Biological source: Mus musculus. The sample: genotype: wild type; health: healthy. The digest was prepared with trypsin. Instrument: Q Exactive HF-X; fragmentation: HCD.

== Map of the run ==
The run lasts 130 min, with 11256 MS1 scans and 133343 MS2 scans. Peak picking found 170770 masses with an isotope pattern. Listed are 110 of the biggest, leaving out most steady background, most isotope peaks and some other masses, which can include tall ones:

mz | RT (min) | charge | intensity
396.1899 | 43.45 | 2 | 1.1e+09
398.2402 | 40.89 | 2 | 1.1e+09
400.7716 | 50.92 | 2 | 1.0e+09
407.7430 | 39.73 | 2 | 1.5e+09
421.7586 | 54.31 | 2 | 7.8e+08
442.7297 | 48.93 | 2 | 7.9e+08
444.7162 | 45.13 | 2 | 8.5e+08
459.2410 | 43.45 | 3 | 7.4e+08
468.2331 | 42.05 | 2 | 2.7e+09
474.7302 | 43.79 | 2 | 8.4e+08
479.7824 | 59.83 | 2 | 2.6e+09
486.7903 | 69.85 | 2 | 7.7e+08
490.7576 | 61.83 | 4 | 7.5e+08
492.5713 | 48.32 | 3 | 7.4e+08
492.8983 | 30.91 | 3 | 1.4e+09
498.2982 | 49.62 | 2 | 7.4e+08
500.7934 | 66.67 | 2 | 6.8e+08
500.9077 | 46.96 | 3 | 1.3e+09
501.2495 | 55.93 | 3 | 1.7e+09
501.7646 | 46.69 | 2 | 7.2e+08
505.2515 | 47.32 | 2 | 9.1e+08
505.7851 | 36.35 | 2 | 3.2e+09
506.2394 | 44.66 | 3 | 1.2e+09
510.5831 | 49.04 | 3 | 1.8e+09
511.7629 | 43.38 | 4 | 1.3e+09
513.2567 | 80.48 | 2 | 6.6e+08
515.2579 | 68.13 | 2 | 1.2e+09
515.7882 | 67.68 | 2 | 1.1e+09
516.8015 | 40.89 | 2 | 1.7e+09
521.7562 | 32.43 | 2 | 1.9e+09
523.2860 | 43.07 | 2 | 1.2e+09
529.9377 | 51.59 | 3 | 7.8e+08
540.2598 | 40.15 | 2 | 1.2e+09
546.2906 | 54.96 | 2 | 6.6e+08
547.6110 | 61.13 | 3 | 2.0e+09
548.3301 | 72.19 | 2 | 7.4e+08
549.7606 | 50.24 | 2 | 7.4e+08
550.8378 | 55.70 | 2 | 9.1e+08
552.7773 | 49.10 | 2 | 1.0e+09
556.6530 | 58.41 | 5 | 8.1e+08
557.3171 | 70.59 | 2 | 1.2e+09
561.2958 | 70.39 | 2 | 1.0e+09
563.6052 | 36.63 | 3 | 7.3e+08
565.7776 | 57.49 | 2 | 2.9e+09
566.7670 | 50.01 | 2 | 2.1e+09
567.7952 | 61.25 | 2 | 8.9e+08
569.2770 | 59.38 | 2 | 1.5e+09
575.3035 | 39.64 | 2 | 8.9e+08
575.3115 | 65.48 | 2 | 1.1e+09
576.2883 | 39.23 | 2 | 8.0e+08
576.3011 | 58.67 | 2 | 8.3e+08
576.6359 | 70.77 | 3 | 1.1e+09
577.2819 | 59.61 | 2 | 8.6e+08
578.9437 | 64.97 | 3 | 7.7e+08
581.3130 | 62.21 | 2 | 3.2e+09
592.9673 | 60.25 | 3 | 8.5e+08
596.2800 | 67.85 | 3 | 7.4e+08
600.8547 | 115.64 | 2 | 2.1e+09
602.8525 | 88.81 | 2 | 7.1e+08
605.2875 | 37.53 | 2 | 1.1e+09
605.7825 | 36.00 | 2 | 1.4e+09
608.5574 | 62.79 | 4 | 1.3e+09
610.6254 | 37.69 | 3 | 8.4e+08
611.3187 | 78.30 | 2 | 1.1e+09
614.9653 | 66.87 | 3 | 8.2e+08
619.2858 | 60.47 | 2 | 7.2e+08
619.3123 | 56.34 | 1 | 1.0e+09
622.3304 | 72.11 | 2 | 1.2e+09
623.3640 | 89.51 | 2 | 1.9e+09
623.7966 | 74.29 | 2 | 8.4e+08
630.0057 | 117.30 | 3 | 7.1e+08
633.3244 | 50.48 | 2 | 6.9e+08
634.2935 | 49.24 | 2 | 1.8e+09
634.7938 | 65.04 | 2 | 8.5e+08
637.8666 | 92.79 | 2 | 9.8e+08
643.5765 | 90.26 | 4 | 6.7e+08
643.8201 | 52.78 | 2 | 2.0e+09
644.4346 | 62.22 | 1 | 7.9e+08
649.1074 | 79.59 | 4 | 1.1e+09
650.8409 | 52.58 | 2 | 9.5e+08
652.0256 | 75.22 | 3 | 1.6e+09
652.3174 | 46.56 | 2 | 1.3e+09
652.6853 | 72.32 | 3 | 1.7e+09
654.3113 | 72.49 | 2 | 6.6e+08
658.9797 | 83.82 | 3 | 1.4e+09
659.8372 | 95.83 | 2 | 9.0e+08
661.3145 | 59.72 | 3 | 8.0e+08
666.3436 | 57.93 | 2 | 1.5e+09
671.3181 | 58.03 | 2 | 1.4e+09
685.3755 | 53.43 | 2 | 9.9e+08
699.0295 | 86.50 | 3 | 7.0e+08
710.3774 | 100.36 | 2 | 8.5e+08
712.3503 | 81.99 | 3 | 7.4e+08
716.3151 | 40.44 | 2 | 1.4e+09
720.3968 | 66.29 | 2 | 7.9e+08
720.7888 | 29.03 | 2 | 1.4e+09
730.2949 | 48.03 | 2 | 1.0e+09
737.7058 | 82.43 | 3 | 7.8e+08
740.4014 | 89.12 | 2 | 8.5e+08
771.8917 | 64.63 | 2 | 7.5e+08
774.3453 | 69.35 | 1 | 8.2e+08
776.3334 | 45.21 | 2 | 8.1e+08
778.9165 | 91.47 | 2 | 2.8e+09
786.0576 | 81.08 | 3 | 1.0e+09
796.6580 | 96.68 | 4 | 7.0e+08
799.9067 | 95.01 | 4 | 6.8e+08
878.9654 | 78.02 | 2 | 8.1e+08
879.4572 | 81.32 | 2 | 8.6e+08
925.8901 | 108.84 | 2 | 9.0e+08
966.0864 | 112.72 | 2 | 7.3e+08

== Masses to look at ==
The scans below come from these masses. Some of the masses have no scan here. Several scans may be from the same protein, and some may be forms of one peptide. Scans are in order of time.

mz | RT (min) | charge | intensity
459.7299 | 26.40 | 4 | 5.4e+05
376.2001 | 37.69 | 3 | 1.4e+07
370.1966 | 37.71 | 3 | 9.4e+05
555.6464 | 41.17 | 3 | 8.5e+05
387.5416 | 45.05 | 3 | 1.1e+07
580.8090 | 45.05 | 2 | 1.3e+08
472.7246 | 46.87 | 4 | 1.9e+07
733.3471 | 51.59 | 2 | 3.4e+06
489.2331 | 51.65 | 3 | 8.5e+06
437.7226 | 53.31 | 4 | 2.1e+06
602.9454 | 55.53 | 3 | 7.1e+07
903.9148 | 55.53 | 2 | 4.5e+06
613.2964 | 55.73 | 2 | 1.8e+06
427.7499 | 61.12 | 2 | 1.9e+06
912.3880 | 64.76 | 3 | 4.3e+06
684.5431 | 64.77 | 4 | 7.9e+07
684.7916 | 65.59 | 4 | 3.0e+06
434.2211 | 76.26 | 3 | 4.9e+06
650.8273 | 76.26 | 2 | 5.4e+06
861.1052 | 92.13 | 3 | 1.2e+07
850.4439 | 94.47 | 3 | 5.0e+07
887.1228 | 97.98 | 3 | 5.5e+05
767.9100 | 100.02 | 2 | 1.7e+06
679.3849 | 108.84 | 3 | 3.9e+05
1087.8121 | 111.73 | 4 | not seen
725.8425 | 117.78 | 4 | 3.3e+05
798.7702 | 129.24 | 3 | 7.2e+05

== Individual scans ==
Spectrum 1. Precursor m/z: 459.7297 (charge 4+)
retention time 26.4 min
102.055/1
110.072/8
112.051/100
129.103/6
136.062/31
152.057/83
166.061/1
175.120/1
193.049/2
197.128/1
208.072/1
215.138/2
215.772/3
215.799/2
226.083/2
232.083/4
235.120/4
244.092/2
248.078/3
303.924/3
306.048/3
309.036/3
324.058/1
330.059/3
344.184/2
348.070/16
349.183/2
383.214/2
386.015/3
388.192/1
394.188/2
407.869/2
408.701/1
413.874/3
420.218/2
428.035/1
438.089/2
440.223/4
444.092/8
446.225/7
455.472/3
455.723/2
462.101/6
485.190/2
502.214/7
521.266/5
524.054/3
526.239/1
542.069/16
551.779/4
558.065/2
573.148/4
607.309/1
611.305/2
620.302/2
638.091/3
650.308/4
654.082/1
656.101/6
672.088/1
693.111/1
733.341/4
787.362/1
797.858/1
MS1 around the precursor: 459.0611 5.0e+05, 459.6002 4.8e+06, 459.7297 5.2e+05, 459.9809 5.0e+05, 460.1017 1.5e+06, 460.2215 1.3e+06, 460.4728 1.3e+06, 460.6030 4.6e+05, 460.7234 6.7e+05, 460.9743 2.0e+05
Annotated peaks:
| m/z | ion |
|---|---|
| 175.120 | y1 +R |
| 383.214 | y3 +HA |
| 388.192 | y10^3 |
| 733.341 | y13^2 +SSE |
| 797.858 | y14^2 +E |
| 787.362 | b14-17^2 |
| 455.472 | p-17^4 |
| 102.055 | imm. E |
| 110.072 | imm. H |
| 455.723 | p-17^4 isotope |
Assignment: KLESSESRSSFSQHAR - 90%

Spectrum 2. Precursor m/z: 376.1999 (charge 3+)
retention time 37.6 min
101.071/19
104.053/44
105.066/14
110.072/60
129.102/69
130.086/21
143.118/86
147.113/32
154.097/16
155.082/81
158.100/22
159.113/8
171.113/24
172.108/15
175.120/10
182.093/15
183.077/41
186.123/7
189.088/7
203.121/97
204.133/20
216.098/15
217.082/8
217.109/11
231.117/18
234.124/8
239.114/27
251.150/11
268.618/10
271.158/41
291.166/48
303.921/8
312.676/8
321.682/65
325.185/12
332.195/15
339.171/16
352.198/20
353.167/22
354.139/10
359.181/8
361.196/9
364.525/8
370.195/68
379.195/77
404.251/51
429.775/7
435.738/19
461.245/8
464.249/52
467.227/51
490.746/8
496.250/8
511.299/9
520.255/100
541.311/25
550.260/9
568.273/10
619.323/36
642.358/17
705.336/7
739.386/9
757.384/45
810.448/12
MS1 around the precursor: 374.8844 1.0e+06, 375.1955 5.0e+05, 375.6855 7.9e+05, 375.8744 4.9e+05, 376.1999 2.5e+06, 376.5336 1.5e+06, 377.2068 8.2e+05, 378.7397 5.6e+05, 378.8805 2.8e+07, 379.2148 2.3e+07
Annotated peaks:
| m/z | ion |
|---|---|
| 147.113 | y1 +K |
| 204.133 | y2 +G |
| 291.166 | y3 +S |
| 404.251 | y4 +L |
| 541.311 | y5 +H |
| 271.158 | y5^2 |
| 642.358 | y6 +T |
| 321.682 | y6^2 |
| 757.384 | y7 +D |
| 379.195 | y7^2 |
| 435.738 | y8^2 +L |
| 464.249 | y9^2 +G |
| 490.746 | b10^2 |
| 129.102 | y1-18 |
| 130.086 | y1-17 |
| 186.123 | y2-18 |
| 312.676 | y6-18^2 |
| 182.093 | b2-18 |
| 183.077 | b2-17 |
| 239.114 | b3-18 |
| 352.198 | b4-18 |
| 467.227 | b5-18 |
| 568.273 | b6-18 |
| 705.336 | b7-18 |
| 353.167 | b7-18^2 |
| 101.071 | a1 |
| 172.108 | a2 |
| 370.195 | p-18^3 |
| 143.118 | int(GL-28) |
| 171.113 | int(GL) |
| 189.088 | int(DT-28) |
| 217.082 | int(DT) |
| 251.150 | int(HL) |
| 354.139 | int(DTH) |
| 110.072 | imm. H |
Assignment: QAGLDTHLSGK - 99%

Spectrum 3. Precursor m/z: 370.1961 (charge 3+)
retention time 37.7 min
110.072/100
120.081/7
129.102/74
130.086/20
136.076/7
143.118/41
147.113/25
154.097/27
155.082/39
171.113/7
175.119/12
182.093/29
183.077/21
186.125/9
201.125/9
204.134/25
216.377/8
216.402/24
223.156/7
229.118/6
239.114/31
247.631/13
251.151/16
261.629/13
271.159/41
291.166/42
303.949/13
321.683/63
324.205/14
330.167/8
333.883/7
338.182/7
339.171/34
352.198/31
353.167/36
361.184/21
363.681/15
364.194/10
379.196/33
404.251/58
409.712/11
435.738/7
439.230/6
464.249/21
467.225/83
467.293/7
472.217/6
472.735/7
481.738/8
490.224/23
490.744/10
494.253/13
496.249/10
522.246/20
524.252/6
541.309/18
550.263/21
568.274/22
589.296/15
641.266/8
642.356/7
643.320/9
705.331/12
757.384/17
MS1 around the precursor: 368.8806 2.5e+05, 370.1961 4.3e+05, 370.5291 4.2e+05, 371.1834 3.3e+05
Annotated peaks: none
Assignment: no reliable match

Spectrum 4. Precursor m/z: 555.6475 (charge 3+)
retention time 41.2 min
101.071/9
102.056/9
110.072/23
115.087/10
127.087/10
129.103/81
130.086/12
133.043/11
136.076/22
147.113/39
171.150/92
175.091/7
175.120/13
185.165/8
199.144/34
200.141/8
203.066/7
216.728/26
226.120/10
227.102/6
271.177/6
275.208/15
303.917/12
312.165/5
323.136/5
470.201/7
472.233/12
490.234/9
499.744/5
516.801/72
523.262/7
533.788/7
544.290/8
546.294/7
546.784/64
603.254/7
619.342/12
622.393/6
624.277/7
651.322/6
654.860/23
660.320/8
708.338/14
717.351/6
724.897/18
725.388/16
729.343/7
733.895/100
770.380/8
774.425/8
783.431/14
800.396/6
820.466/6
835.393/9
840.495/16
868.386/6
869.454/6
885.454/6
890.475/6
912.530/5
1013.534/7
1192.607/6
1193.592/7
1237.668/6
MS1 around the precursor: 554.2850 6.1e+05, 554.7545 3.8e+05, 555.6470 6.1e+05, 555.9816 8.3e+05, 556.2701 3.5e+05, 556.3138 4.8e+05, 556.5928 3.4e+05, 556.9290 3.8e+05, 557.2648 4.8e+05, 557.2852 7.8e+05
Annotated peaks:
| m/z | ion |
|---|---|
| 147.113 | y1 +K |
| 275.208 | y2 +K |
| 622.393 | y5 +AYL |
| 619.342 | y11^2 |
| 654.860 | y12^2 +A |
| 733.895 | y14^2 +GT |
| 783.431 | y15^2 +V |
| 199.144 | b2 +VV |
| 129.103 | y1-18 |
| 130.086 | y1-17 |
| 724.897 | y14-18^2 |
| 725.388 | y14-17^2 |
| 774.425 | y15-18^2 |
| 171.150 | a2 |
| 203.066 | int(SD) |
| 102.056 | imm. E |
| 136.076 | imm. Y |
Assignment: VVGTAGSDEKVAYLKK - 90%

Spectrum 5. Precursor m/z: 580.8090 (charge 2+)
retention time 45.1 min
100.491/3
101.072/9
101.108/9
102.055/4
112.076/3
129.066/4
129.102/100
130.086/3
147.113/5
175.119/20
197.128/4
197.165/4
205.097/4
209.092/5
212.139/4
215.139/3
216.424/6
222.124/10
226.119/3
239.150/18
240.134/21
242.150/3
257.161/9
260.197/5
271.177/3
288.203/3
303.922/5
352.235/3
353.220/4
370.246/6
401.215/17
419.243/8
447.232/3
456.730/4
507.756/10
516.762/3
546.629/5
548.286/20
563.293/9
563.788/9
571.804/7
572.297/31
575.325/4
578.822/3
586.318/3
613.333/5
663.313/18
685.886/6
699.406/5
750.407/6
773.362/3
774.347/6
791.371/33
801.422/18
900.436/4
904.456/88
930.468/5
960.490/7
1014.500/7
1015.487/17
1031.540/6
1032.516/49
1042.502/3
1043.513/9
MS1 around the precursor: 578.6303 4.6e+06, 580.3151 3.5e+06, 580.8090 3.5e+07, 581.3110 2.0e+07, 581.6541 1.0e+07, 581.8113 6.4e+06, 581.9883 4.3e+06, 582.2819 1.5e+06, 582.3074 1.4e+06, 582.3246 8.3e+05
Annotated peaks:
| m/z | ion |
|---|---|
| 175.119 | y1 +R |
| 288.203 | y2 +L |
| 419.243 | y3 +M |
| 548.286 | y4 +E |
| 663.313 | y5 +D |
| 791.371 | y6 +Q |
| 904.456 | y7 +L |
| 1032.516 | y8 +Q |
| 516.762 | y8^2 |
| 257.161 | b2 +KQ |
| 370.246 | b3 +L |
| 613.333 | b5 +QD |
| 271.177 | y2-17 |
| 773.362 | y6-18 |
| 774.347 | y6-17 |
| 1014.500 | y8-18 |
| 1015.487 | y8-17 |
| 507.756 | y8-18^2 |
| 239.150 | b2-18 |
| 240.134 | b2-17 |
| 352.235 | b3-18 |
| 353.220 | b3-17 |
| 101.108 | a1 |
| 571.804 | p-18^2 |
| 572.297 | p-17^2 |
| 242.150 | int(QL) |
| 101.072 | imm. Q |
| 102.055 | imm. E |
Assignment: KQLQDEMLR - 99%

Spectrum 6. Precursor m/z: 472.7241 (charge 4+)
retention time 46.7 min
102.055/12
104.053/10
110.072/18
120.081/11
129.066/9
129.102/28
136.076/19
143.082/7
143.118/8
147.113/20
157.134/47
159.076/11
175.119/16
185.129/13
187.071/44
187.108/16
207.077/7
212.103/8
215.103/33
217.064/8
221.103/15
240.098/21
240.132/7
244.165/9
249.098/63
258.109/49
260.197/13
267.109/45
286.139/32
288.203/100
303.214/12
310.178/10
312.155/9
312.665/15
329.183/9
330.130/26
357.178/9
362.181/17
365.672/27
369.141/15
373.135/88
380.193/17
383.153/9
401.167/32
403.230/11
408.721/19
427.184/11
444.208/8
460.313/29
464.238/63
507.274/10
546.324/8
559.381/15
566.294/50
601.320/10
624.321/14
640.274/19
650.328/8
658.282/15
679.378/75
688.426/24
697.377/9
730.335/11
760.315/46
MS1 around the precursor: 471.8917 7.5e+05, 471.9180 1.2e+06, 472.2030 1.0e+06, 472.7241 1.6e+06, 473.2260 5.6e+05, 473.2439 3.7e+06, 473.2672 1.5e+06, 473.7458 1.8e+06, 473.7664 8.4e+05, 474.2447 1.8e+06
Annotated peaks:
| m/z | ion |
|---|---|
| 175.119 | y1 +R |
| 303.214 | y2 +K |
| 697.377 | y6 |
| 102.055 | imm. E |
| 110.072 | imm. H |
Assignment: NSLC(cam)IENSC(cam)IAAHDKR - 60%
Looks chimeric with: EHIYDLR, 2+, precursor 473.24. Ions: b2 267.109, y2 288.203, b3 380.193, y3 403.230, y4 566.294, b5 658.282, y5 679.378

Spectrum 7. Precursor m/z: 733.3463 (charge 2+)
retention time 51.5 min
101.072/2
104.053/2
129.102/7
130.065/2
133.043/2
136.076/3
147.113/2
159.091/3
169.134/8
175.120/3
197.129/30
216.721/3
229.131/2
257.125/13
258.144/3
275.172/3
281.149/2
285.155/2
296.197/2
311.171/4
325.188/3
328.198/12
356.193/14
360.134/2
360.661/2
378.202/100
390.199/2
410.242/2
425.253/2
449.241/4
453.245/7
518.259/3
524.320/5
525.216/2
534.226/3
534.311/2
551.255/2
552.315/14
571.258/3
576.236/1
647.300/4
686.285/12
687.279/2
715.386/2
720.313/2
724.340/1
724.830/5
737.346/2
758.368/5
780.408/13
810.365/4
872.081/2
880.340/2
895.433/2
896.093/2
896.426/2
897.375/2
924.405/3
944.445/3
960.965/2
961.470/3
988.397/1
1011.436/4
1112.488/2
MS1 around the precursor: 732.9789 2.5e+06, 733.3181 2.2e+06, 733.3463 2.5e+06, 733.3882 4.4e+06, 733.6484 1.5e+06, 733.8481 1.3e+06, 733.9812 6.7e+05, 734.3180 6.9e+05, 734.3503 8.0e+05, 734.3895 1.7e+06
Annotated peaks:
| m/z | ion |
|---|---|
| 175.120 | y1 +R |
| 780.408 | y6 |
| 895.433 | y7 +D |
| 571.258 | b5 |
| 686.285 | b6 +D |
| 896.426 | b8 +PL |
| 724.340 | p-18^2 |
| 724.830 | p-17^2 |
| 101.072 | imm. Q |
| 104.053 | imm. M |
| 136.076 | imm. Y |
Assignment: RQNGDDPLMTYR - 90%
Looks chimeric with: QDGHLWC(cam)STTSNYEQDQK, 3+, precursor 732.98. Ions: y1 147.113, y2 275.172, y3 390.199, y4 518.259, b5 551.255, y5 647.300, y6 810.365, y7 924.405, y8 1011.436, y9 1112.488

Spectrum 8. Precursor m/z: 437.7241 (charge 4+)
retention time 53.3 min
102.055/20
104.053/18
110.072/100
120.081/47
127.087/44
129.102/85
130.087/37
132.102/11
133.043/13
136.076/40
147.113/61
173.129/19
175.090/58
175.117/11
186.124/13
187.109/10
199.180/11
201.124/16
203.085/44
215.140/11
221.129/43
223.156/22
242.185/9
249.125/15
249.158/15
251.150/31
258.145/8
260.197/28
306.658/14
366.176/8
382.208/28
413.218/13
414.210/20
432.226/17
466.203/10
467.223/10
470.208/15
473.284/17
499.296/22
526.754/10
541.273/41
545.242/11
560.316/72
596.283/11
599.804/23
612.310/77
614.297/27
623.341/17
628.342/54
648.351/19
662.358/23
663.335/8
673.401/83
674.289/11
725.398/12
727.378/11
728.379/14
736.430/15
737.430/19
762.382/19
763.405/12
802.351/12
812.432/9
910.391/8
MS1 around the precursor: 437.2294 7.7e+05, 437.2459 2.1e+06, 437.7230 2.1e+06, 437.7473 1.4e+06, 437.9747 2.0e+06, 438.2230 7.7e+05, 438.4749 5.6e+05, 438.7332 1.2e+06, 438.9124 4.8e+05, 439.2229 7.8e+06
Annotated peaks:
| m/z | ion |
|---|---|
| 147.113 | y1 +K |
| 413.218 | y3 +HE |
| 541.273 | y5 +GA |
| 612.310 | y6 +A |
| 306.658 | y6^2 |
| 725.398 | y7 +I |
| 812.432 | y8 +S |
| 129.102 | y1-18 |
| 130.087 | y1-17 |
| 258.145 | y2-18 |
| 467.223 | y4-17 |
| 249.158 | a2 |
| 102.055 | imm. E |
| 110.072 | imm. H |
| 133.043 | imm. C(cam) |
| 136.076 | imm. Y |
Assignment: IYKEIEC(cam)SIAGAHEK - 90%

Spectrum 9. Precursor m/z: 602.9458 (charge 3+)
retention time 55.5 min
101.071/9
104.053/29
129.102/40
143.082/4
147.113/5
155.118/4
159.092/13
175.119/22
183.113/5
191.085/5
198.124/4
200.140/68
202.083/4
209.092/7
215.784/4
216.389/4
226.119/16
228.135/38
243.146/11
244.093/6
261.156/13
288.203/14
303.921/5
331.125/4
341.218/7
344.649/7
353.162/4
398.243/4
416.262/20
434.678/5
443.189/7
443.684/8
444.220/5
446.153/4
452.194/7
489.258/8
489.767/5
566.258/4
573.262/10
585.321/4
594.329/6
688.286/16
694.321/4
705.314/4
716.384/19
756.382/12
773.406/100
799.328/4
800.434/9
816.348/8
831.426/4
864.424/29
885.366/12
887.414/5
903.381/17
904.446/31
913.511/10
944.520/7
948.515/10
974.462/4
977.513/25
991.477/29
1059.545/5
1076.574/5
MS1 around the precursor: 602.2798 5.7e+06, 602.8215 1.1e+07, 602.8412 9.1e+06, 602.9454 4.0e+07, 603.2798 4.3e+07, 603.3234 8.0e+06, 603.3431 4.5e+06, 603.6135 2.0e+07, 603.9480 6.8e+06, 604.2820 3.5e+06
Annotated peaks:
| m/z | ion |
|---|---|
| 175.119 | y1 +R |
| 288.203 | y2 +I |
| 416.262 | y3 +Q |
| 716.384 | y5 +NW |
| 773.406 | y6 +G |
| 904.446 | y7 +M |
| 991.477 | y8 +S |
| 243.146 | b2 +NK |
| 444.220 | b4 +SN |
| 573.262 | b5 +E |
| 688.286 | b6 +D |
| 344.649 | b6^2 |
| 816.348 | b7 +Q |
| 903.381 | b8 +S |
| 452.194 | b8^2 |
| 756.382 | y6-17 |
| 887.414 | y7-17 |
| 226.119 | b2-17 |
| 799.328 | b7-17 |
| 885.366 | b8-18 |
| 443.189 | b8-18^2 |
| 443.684 | b8-17^2 |
| 202.083 | int(SN) |
| 244.093 | int(NE) |
| 331.125 | int(SNE) |
| 446.153 | int(SNED) |
| 101.071 | imm. Q |
| 104.053 | imm. M |
| 159.092 | imm. W |
Assignment: NKSNEDQSMGNWQIR - 99%

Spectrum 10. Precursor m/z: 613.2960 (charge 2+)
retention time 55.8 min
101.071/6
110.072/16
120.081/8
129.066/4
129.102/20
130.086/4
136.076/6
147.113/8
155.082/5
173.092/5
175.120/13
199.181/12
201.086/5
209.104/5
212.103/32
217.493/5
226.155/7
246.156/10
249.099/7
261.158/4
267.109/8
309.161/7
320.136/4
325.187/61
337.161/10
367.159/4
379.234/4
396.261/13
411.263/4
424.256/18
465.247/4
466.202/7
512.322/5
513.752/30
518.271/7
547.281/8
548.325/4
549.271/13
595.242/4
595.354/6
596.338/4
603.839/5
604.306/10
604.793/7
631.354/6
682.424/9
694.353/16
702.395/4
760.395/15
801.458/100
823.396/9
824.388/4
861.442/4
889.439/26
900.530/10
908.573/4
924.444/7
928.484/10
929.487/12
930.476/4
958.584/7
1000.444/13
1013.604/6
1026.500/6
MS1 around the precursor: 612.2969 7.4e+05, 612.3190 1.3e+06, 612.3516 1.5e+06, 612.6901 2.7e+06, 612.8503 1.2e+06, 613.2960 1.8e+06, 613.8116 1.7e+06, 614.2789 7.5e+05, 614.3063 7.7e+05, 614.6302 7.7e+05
Annotated peaks:
| m/z | ion |
|---|---|
| 175.120 | y1 +R |
| 518.271 | y4 +QQS |
| 631.354 | y5 +L |
| 760.395 | y6 +E |
| 889.439 | y7 +E |
| 1026.500 | y8 +H |
| 513.752 | y8^2 |
| 549.271 | y9^2 +A |
| 129.066 | b2 +GA |
| 337.161 | b4 +AH |
| 466.202 | b5 +E |
| 595.242 | b6 +E |
| 101.071 | a2 |
| 604.793 | p-17^2 |
| 110.072 | imm. H |
Assignment: GAAHEELQQSR - 90%

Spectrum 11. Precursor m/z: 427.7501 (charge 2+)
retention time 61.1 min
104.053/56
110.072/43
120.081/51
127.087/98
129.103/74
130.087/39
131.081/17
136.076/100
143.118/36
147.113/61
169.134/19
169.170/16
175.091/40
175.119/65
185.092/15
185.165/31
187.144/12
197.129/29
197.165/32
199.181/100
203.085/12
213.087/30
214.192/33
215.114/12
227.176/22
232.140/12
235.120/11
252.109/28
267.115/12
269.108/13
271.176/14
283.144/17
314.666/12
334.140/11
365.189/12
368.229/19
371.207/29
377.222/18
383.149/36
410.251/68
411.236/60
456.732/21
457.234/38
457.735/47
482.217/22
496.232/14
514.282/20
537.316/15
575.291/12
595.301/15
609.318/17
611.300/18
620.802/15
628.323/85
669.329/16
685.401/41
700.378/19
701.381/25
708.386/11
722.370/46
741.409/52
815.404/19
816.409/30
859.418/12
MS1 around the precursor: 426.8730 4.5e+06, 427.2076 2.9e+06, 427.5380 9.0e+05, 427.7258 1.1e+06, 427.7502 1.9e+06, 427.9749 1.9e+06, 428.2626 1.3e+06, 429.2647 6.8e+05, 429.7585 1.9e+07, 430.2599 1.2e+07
Annotated peaks:
| m/z | ion |
|---|---|
| 147.113 | y1 +K |
| 377.222 | y3 +MV |
| 514.282 | y4 +H |
| 628.323 | y5 +N |
| 314.666 | y5^2 |
| 741.409 | y6 +L |
| 371.207 | y6^2 |
| 227.176 | b2 +LL |
| 609.318 | b5 +NHM |
| 708.386 | b6 +V |
| 129.103 | y1-18 |
| 130.087 | y1-17 |
| 611.300 | y5-17 |
| 199.181 | a2 |
| 383.149 | int(NHM) |
| 482.217 | int(NHMV) |
| 496.232 | int(LNHM) |
| 104.053 | imm. M |
| 110.072 | imm. H |
Assignment: LLNHMVK - 99%

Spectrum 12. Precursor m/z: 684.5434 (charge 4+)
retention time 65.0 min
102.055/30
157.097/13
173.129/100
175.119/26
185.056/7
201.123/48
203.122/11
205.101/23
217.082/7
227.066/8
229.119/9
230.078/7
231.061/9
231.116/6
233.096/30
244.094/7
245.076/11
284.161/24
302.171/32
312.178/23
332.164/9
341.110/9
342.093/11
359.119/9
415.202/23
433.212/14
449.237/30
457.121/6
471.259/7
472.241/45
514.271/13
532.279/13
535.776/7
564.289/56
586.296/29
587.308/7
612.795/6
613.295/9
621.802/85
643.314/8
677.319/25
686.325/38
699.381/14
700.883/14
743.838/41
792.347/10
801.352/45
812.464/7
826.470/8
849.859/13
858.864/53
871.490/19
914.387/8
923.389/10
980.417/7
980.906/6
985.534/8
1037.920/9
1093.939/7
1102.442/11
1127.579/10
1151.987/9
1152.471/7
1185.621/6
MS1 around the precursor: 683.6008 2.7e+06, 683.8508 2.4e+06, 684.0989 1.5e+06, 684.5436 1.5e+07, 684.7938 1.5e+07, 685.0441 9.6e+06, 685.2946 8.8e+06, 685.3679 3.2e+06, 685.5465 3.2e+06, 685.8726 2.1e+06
Annotated peaks:
| m/z | ion |
|---|---|
| 175.119 | y1 +R |
| 312.178 | y2 +H |
| 449.237 | y3 +H |
| 586.296 | y4 +H |
| 699.381 | y5 +L |
| 812.464 | y6 +L |
| 471.259 | y7^2 +E |
| 535.776 | y8^2 +E |
| 1127.579 | y9 +G |
| 564.289 | y9^2 |
| 621.802 | y10^2 +D |
| 686.325 | y11^2 +E |
| 743.838 | y12^2 +D |
| 801.352 | y13^2 +D |
| 858.864 | y14^2 +D |
| 923.389 | y15^2 +E |
| 980.417 | y16^2 +N |
| 1037.920 | y17^2 +D |
| 1102.442 | y18^2 +E |
| 1151.987 | y19^2 +V |
| 201.123 | b2 +SL |
| 302.171 | b3 +T |
| 433.212 | b4 +M |
| 532.279 | b5 +V |
| 612.795 | y10-18^2 |
| 613.295 | y10-17^2 |
| 677.319 | y11-18^2 |
| 792.347 | y13-18^2 |
| 849.859 | y14-18^2 |
| 914.387 | y15-18^2 |
| 1093.939 | y18-17^2 |
| 284.161 | b3-18 |
| 415.202 | b4-18 |
| 514.271 | b5-18 |
| 643.314 | b6-18 |
| 173.129 | a2 |
| 203.122 | int(MV-28) |
| 205.101 | int(TM-28) |
| 217.082 | int(ED-28) |
| 227.066 | int(ED-18) |
| 229.119 | int(VE) |
| 230.078 | int(DN) |
| 231.061 | int(DD) |
| 231.116 | int(MV) |
| 233.096 | int(TM) |
| 244.094 | int(NE) |
| 245.076 | int(ED) |
| 332.164 | int(TMV) |
| 341.110 | int(EDN-18) |
| 359.119 | int(EDN) |
| 102.055 | imm. E |
Assignment: SLTMVEDNEDDDEDGEELLHHHR - 99%

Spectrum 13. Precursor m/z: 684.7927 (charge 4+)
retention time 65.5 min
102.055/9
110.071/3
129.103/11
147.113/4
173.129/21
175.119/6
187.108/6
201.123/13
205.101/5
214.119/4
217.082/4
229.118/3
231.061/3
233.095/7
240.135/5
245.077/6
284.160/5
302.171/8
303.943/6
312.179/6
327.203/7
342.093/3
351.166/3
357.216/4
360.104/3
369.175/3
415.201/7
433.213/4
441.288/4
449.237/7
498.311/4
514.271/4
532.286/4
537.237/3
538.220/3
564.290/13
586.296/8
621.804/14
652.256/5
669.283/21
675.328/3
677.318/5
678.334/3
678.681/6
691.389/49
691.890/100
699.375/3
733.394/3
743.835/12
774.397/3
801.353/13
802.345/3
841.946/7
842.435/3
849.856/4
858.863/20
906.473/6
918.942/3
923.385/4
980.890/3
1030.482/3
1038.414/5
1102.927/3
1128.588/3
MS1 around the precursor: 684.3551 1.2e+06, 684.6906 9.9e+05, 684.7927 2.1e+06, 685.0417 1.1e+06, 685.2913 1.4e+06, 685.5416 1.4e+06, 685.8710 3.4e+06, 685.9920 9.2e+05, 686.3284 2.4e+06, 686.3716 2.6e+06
Compared with scan 12, this peptide measures about 1.00 Da heavier. The peaks in common include scan 12's y4, y5, y9^2, y10^2, y12^2, y13^2, y14^2 and y15^2. Shifted by that mass, divided by the ion's charge: that scan's y17^2 to 1038.414, y18^2 to 1102.927.
Annotated peaks:
| m/z | ion |
|---|---|
| 175.119 | y1 +R |
| 312.179 | y2 +H |
| 449.237 | y3 +H |
| 586.296 | y4 +H |
| 699.375 | y5 +L |
| 564.290 | y9^2 |
| 621.804 | y10^2 +D |
| 743.835 | y12^2 +DE |
| 801.353 | y13^2 +D |
| 858.863 | y14^2 +D |
| 923.385 | y15^2 +E |
| 980.890 | y16^2 +N(deam) |
| 1038.414 | y17^2 +D |
| 1102.927 | y18^2 +E |
| 201.123 | b2 +SL |
| 302.171 | b3 +T |
| 433.213 | b4 +M |
| 532.286 | b5 +V |
| 677.318 | y11-18^2 |
| 849.856 | y14-18^2 |
| 284.160 | b3-18 |
| 415.201 | b4-18 |
| 514.271 | b5-18 |
| 173.129 | a2 |
| 342.093 | int(EDN(deam)-18) |
| 360.104 | int(EDN(deam)) |
| 102.055 | imm. E |
| 110.071 | imm. H |
Assignment: SLTMVEDN(deam)EDDDEDGEELLHHHR - 85%; SLTMVEDNEDDDEDGEELLHHHR at M+1 - 10%
A deamidated peptide is hard to tell from a heavier isotope of the unmodified one.

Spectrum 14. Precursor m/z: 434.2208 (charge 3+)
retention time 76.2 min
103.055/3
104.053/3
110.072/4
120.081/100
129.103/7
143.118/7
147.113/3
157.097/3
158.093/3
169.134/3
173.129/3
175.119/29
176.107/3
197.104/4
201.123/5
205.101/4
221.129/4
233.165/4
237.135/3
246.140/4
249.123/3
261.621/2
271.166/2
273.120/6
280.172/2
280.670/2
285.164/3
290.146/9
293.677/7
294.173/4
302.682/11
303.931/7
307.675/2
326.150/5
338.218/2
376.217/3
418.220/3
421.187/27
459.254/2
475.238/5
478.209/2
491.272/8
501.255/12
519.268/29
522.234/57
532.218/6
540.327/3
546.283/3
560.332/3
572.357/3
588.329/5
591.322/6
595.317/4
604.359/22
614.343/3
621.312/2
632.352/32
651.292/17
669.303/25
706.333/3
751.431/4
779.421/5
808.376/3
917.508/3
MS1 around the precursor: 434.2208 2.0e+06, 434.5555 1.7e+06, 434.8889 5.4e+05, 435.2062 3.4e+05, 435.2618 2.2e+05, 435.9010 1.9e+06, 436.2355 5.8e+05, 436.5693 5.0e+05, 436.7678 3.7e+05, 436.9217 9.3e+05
Annotated peaks:
| m/z | ion |
|---|---|
| 175.119 | y1 +R |
| 290.146 | y2 +D |
| 421.187 | y3 +M |
| 522.234 | y4 +T |
| 261.621 | y4^2 |
| 669.303 | y5 +F |
| 418.220 | b4 |
| 519.268 | b5 +T |
| 632.352 | b6 +L |
| 779.421 | b7 +F |
| 158.093 | y1-17 |
| 273.120 | y2-17 |
| 651.292 | y5-18 |
| 326.150 | y5-18^2 |
| 197.104 | b2-17 |
| 501.255 | b5-18 |
| 614.343 | b6-18 |
| 307.675 | b6-18^2 |
| 491.272 | a5 |
| 604.359 | a6 |
| 751.431 | a7 |
| 221.129 | int(FT-28) |
| 249.123 | int(FT) |
| 104.053 | imm. M |
| 120.081 | imm. F |
Assignment: GRFGTLFTMDR - 99%

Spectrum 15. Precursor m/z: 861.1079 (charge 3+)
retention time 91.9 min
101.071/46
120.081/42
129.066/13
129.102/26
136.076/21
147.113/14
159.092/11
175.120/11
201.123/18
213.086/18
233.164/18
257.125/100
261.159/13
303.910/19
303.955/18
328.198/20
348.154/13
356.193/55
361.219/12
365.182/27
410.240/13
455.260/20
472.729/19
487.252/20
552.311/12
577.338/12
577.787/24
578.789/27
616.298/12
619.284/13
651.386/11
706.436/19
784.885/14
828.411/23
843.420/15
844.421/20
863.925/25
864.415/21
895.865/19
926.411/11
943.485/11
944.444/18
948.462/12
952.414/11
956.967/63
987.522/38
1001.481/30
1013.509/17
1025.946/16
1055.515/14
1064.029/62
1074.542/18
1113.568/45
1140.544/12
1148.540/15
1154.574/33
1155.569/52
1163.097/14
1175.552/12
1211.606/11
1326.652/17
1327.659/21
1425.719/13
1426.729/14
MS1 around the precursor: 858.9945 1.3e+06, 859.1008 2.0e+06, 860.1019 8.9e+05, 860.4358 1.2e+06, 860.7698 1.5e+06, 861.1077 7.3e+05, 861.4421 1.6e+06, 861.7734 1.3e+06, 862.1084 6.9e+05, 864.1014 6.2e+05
Annotated peaks:
| m/z | ion |
|---|---|
| 147.113 | y1 +K |
| 365.182 | y2 +W(diox) |
| 577.338 | y4 +LV |
| 987.522 | y8 |
| 1074.542 | y9 +S |
| 1211.606 | y10 +H |
| 784.885 | y15^2 |
| 828.411 | y16^2 +S |
| 863.925 | y17^2 +A |
| 956.967 | y18^2 +W |
| 1013.509 | y19^2 +I |
| 1064.029 | y20^2 +T |
| 1113.568 | y21^2 +V |
| 1163.097 | y22^2 +V |
| 129.066 | b2 +AG |
| 257.125 | b3 +Q |
| 356.193 | b4 +V |
| 455.260 | b5 +V |
| 129.102 | y1-18 |
| 348.154 | y2-17 |
| 948.462 | y18-17^2 |
| 1055.515 | y20-17^2 |
| 1154.574 | y22-17^2 |
| 651.386 | b7-18 |
| 101.071 | a2 |
| 328.198 | a4 |
| 201.123 | int(VT) |
| 159.092 | imm. W |
Assignment: AGQVVTIWASGAGATHSPPTDLVW(diox)K - 90%

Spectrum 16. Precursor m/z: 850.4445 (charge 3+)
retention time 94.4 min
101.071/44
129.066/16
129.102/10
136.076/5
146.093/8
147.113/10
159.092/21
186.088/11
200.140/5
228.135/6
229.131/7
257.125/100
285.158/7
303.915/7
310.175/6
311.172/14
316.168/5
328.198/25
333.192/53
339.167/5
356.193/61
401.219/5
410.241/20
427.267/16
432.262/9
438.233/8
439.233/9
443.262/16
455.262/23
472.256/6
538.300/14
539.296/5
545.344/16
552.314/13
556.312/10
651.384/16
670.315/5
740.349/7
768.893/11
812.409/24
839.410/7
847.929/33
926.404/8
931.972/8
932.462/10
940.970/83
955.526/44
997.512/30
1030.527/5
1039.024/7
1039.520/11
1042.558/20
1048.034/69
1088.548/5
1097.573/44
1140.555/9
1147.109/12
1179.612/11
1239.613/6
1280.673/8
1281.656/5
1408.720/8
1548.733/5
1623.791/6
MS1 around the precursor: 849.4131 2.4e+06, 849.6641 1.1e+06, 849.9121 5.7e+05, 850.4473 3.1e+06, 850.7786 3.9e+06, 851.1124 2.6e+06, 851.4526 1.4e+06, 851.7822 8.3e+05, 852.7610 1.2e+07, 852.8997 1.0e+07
Relative to scan 15, this peptide measures about 31.99 Da lighter. Shared peaks include scan 15's b2, b3, b4, b5 and y1. Shifted by that mass: that scan's y2 to 333.192, y4 to 545.344, y8 to 955.526, y9 to 1042.558, y10 to 1179.612.
Annotated peaks:
| m/z | ion |
|---|---|
| 147.113 | y1 +K |
| 333.192 | y2 +W |
| 432.262 | y3 +V |
| 545.344 | y4 +L |
| 955.526 | y8 |
| 1042.558 | y9 +S |
| 1179.612 | y10 +H |
| 1280.673 | y11 +T |
| 1408.720 | y13 +GA |
| 768.893 | y15^2 +GA |
| 812.409 | y16^2 +S |
| 847.929 | y17^2 +A |
| 940.970 | y18^2 +W |
| 997.512 | y19^2 +I |
| 1048.034 | y20^2 +T |
| 1097.573 | y21^2 +V |
| 1147.109 | y22^2 +V |
| 129.066 | b2 +AG |
| 257.125 | b3 +Q |
| 356.193 | b4 +V |
| 455.262 | b5 +V |
| 556.312 | b6 +T |
| 129.102 | y1-18 |
| 316.168 | y2-17 |
| 839.410 | y17-17^2 |
| 931.972 | y18-18^2 |
| 932.462 | y18-17^2 |
| 1039.024 | y20-18^2 |
| 1039.520 | y20-17^2 |
| 339.167 | b4-17 |
| 438.233 | b5-17 |
| 538.300 | b6-18 |
| 651.384 | b7-18 |
| 101.071 | a2 |
| 229.131 | a3 |
| 328.198 | a4 |
| 427.267 | a5 |
| 186.088 | int(GQ) |
| 200.140 | int(QV-28) |
| 228.135 | int(QV) |
| 285.158 | int(GQV) |
| 401.219 | int(TIW) |
| 472.256 | int(TIWA) |
| 159.092 | imm. W |
Assignment: AGQVVTIWASGAGATHSPPTDLVWK - 99%

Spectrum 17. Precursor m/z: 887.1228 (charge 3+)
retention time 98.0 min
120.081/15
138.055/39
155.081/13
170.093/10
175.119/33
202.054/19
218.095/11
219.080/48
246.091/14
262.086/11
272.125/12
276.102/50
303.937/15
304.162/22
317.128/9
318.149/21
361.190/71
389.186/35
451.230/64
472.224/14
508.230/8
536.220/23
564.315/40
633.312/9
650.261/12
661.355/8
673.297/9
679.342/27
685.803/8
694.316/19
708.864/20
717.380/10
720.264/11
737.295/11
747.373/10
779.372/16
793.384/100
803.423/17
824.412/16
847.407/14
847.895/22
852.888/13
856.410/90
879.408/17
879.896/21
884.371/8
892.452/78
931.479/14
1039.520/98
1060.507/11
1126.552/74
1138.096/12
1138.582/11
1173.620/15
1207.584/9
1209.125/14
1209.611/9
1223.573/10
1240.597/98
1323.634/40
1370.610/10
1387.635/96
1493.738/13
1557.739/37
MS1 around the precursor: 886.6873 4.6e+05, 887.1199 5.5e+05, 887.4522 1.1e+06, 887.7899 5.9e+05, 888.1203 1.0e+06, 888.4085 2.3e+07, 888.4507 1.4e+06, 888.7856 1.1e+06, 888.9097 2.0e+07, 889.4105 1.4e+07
Annotated peaks:
| m/z | ion |
|---|---|
| 175.119 | y1 +R |
| 633.312 | y5 |
| 803.423 | y7 +GL |
| 931.479 | y8 +Q |
| 1060.507 | y9 +E |
| 1207.584 | y10 +F |
| 1138.096 | y19^2 |
| 272.125 | b3 +EAA |
| 120.081 | imm. F |
Assignment: EAALLNLKDNQELFEQGLSFSHR - 90%

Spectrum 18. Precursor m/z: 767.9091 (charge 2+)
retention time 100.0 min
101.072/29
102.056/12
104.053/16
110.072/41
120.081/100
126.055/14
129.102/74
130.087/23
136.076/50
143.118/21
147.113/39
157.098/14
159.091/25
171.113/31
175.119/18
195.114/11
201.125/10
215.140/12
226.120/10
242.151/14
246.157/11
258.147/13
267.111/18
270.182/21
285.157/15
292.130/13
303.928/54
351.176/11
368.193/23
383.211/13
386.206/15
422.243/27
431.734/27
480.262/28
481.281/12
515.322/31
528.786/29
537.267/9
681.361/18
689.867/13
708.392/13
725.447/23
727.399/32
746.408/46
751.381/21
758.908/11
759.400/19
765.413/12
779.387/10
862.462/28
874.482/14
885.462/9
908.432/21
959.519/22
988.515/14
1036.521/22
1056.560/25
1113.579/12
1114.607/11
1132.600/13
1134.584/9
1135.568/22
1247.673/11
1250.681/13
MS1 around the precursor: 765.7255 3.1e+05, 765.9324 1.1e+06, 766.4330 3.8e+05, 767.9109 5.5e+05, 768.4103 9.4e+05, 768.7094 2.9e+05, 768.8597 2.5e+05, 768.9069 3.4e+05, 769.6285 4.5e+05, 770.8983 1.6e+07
Annotated peaks:
| m/z | ion |
|---|---|
| 147.113 | y1 +K |
| 422.243 | y3 +FQ |
| 537.267 | y4 +D |
| 779.387 | y6 +EL |
| 908.432 | y7 +E |
| 1036.521 | y8 +K |
| 1250.681 | y10 +TL |
| 689.867 | y11^2 +Q |
| 157.098 | b1 +(carb)-L |
| 285.157 | b2 +Q |
| 386.206 | b3 +T |
| 885.462 | b7 |
| 1113.579 | b9 +LD |
| 130.087 | y1-17 |
| 258.147 | y2-17 |
| 1132.600 | y9-17 |
| 681.361 | y11-17^2 |
| 368.193 | b3-18 |
| 481.281 | b4-18 |
| 129.102 | a1 |
| 758.908 | p-18^2 |
| 759.400 | p-17^2 |
| 101.072 | imm. Q |
| 102.056 | imm. E |
| 120.081 | imm. F |
Assignment: (carb)-LQTLKEELDFQK - 90%

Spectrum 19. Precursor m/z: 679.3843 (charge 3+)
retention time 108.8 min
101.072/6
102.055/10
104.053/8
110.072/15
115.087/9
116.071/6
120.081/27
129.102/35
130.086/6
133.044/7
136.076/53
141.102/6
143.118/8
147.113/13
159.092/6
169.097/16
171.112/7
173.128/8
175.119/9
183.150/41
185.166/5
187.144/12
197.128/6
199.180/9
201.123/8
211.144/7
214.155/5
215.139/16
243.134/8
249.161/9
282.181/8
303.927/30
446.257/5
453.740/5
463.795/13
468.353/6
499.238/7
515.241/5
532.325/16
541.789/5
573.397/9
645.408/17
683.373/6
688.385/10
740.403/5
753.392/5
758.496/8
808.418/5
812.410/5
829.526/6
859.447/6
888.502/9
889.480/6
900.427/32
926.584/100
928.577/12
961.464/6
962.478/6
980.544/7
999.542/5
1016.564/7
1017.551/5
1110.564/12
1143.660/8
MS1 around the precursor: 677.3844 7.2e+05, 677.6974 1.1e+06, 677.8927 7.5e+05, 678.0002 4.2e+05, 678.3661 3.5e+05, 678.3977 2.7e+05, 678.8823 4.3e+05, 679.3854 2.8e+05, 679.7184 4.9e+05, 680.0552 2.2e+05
Annotated peaks:
| m/z | ion |
|---|---|
| 175.119 | y1 +R |
| 532.325 | y4 +FLP |
| 645.408 | y5 +L |
| 758.496 | y6 +I |
| 829.526 | y7 +A |
| 926.584 | y8 +P |
| 463.795 | y8^2 |
| 683.373 | b6 |
| 900.427 | b8 +GC(cam) |
| 499.238 | b9^2 +P |
| 1110.564 | b10 +I |
| 282.181 | int(IPA) |
| 101.072 | imm. Q |
| 102.055 | imm. E |
| 120.081 | imm. F |
| 133.044 | imm. C(cam) |
Assignment: KQEPSLGC(cam)PIPAILFLPR - 99%

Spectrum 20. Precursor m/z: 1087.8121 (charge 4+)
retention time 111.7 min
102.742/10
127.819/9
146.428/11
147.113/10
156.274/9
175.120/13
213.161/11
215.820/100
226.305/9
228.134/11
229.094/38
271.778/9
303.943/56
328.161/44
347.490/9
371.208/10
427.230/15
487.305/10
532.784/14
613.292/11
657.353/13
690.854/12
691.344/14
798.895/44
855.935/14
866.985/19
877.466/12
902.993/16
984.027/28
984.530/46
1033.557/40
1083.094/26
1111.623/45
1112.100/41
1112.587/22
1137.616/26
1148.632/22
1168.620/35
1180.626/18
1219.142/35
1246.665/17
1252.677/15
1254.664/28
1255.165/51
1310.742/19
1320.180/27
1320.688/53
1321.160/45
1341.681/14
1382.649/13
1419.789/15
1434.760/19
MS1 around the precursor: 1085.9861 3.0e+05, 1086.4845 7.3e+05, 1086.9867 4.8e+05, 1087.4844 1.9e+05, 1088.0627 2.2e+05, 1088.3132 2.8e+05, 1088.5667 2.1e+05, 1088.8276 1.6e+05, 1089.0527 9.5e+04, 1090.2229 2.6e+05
Annotated peaks:
| m/z | ion |
|---|---|
| 175.120 | y1 +R |
| 532.784 | y9^2 |
| 866.985 | y15^2 |
| 984.027 | y17^2 +YA |
| 1033.557 | y18^2 +V |
| 1083.094 | y19^2 +V |
| 1111.623 | y20^2 +G |
| 1168.620 | y21^2 +N |
| 1219.142 | y22^2 +T |
| 1254.664 | y23^2 +A |
| 1320.180 | y24^2 +M |
| 229.094 | b2 +NN |
| 328.161 | b3 +V |
| 427.230 | b4 +V |
| 984.530 | b9 |
| 1180.626 | b11 +PV |
| 690.854 | b13^2 +AE |
| 798.895 | b15^2 +TD |
| 213.161 | int(VL) |
| 228.134 | int(IN) |
| 1255.165 | y23^2 isotope |
| 1320.688 | y24^2 isotope |
Assignment: NNVVSVNKEPVAETDIMATNGVVYAINTVLQPPANRPQER - 90%

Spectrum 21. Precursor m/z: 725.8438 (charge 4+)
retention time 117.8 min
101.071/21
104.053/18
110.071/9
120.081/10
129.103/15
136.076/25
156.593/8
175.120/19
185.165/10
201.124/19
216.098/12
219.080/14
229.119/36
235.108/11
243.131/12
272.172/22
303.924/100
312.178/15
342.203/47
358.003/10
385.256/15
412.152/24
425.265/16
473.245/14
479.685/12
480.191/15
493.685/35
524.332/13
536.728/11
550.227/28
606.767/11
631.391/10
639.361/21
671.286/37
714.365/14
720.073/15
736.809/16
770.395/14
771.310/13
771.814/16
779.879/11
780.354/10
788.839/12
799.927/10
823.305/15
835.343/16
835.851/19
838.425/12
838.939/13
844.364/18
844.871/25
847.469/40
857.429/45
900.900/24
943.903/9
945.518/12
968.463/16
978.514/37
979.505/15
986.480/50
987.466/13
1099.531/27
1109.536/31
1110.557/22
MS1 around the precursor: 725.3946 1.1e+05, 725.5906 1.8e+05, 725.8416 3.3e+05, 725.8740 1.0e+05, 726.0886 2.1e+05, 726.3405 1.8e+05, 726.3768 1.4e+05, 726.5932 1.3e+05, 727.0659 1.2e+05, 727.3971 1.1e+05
Annotated peaks:
| m/z | ion |
|---|---|
| 175.120 | y1 +R |
| 312.178 | y2 +H |
| 156.593 | y2^2 |
| 425.265 | y3 +L |
| 524.332 | y4 +V |
| 639.361 | y5 +D |
| 770.395 | y6 +M |
| 857.429 | y7 +S |
| 986.480 | y8 +E |
| 714.365 | y12^2 |
| 779.879 | y13^2 +M |
| 823.305 | b7 |
| 412.152 | b7^2 |
| 493.685 | b8^2 +Y |
| 550.227 | b9^2 +L |
| 606.767 | b10^2 +L |
| 671.286 | b11^2 +E |
| 736.809 | b12^2 +M |
| 844.364 | b14^2 +SQ |
| 900.900 | b15^2 +L |
| 968.463 | y8-18 |
| 771.310 | b13-18^2 |
| 835.343 | b14-18^2 |
| 835.851 | b14-17^2 |
| 219.080 | a2 |
| 216.098 | int(SQ) |
| 235.108 | int(AY) |
| 101.071 | imm. Q |
| 104.053 | imm. M |
| 110.071 | imm. H |
| 136.076 | imm. Y |
| 771.814 | b13-18^2 isotope |
| 844.871 | b14^2 isotope |
Assignment: DMAHC(cam)HAYLLEMSQLLESMDVLHR at M+1 - 99%

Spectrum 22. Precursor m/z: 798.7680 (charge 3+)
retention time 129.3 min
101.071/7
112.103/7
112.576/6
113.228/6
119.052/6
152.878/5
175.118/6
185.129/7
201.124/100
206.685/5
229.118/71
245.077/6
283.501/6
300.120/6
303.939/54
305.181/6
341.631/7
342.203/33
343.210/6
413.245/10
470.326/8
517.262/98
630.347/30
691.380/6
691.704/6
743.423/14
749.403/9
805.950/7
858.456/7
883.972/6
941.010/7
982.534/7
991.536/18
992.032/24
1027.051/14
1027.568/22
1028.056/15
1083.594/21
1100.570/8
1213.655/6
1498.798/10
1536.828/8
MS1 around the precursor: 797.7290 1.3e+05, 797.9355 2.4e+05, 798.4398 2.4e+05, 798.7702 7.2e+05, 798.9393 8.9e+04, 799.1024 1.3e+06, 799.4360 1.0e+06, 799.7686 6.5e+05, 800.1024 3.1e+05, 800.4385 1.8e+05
Annotated peaks:
| m/z | ion |
|---|---|
| 305.181 | y3 +SAK |
| 517.262 | y5 +PD |
| 630.347 | y6 +I |
| 743.423 | y7 +L |
| 1100.570 | y10 +DEL |
| 1213.655 | y11 +I |
| 749.403 | y13^2 +HF |
| 805.950 | y14^2 +I |
| 941.010 | y17^2 +NGV |
| 991.536 | y18^2 +T |
| 1027.051 | y19^2 +A |
| 1083.594 | y20^2 +L |
| 229.118 | b2 +DI |
| 342.203 | b3 +L |
| 413.245 | b4 +A |
| 982.534 | y18-18^2 |
| 201.124 | a2 |
| 185.129 | int(LA) |
| 245.077 | int(DE) |
| 300.120 | int(PDS) |
| 992.032 | y18^2 isotope |
Assignment: DILATNGVIHFIDELLIPDSAK - 99%

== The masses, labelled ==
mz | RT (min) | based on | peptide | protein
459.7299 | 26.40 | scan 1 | KLESSESRSSFSQHAR | Lmna
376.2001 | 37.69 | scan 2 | QAGLDTHLSGK | Tgfbi
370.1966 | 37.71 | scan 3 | not assigned | -
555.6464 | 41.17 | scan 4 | VVGTAGSDEKVAYLKK | Ptgr1
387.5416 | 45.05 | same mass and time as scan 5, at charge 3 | KQLQDEMLR | Lmna
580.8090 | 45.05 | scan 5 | KQLQDEMLR | Lmna
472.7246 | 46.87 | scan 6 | NSLC(cam)IENSC(cam)IAAHDKR (uncertain) | Tgfbi, if the peptide is right
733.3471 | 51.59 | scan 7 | RQNGDDPLMTYR | Lmna
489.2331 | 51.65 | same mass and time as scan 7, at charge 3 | RQNGDDPLMTYR | Lmna
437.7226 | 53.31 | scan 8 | IYKEIEC(cam)SIAGAHEK | Thoc7
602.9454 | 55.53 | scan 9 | NKSNEDQSMGNWQIR | Lmna
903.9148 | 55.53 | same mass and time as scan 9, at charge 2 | NKSNEDQSMGNWQIR | Lmna
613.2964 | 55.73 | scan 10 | GAAHEELQQSR | Lmna
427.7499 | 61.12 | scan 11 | LLNHMVK | Tgfbi
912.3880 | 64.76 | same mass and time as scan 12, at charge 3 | SLTMVEDNEDDDEDGEELLHHHR | Lmna
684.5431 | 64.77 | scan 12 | SLTMVEDNEDDDEDGEELLHHHR | Lmna
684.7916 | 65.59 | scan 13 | SLTMVEDN(deam)EDDDEDGEELLHHHR | Lmna
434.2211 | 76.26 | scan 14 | GRFGTLFTMDR | Tgfbi
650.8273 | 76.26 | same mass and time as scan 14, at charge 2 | GRFGTLFTMDR | Tgfbi
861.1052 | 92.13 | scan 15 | AGQVVTIWASGAGATHSPPTDLVW(diox)K | Lmna
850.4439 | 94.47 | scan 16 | AGQVVTIWASGAGATHSPPTDLVWK | Lmna
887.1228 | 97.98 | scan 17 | EAALLNLKDNQELFEQGLSFSHR | Mrpl44
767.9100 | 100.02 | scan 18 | (carb)-LQTLKEELDFQK | Lmna
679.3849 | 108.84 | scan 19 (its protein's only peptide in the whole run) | KQEPSLGC(cam)PIPAILFLPR | Ccl21b (rests on one peptide)
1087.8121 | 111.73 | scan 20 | NNVVSVNKEPVAETDIMATNGVVYAINTVLQPPANRPQER | Tgfbi
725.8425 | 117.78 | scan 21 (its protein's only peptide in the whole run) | DMAHC(cam)HAYLLEMSQLLESMDVLHR at M+1 | Osbpl3 (rests on one peptide)
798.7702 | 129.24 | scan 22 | DILATNGVIHFIDELLIPDSAK | Tgfbi

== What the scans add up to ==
- Scans 1, 5, 7, 9, 10, 12, 13, 15, 16 and 18: 8 peptides of Prelamin-A/C (Lmna, P48678). These scans cover residues 181-189, 197-208, 286-296, 420-435, 456-482, 491-515 and 546-568 of its 665 residues.
- Scans 2, 11, 14, 20 and 22: 5 peptides of Transforming growth factor-beta-induced protein ig-h3 (Tgfbi, P82198). These scans cover residues 356-377, 397-407, 435-441, 486-496 and 603-642 of its 683 residues. Scan 6 may belong here too.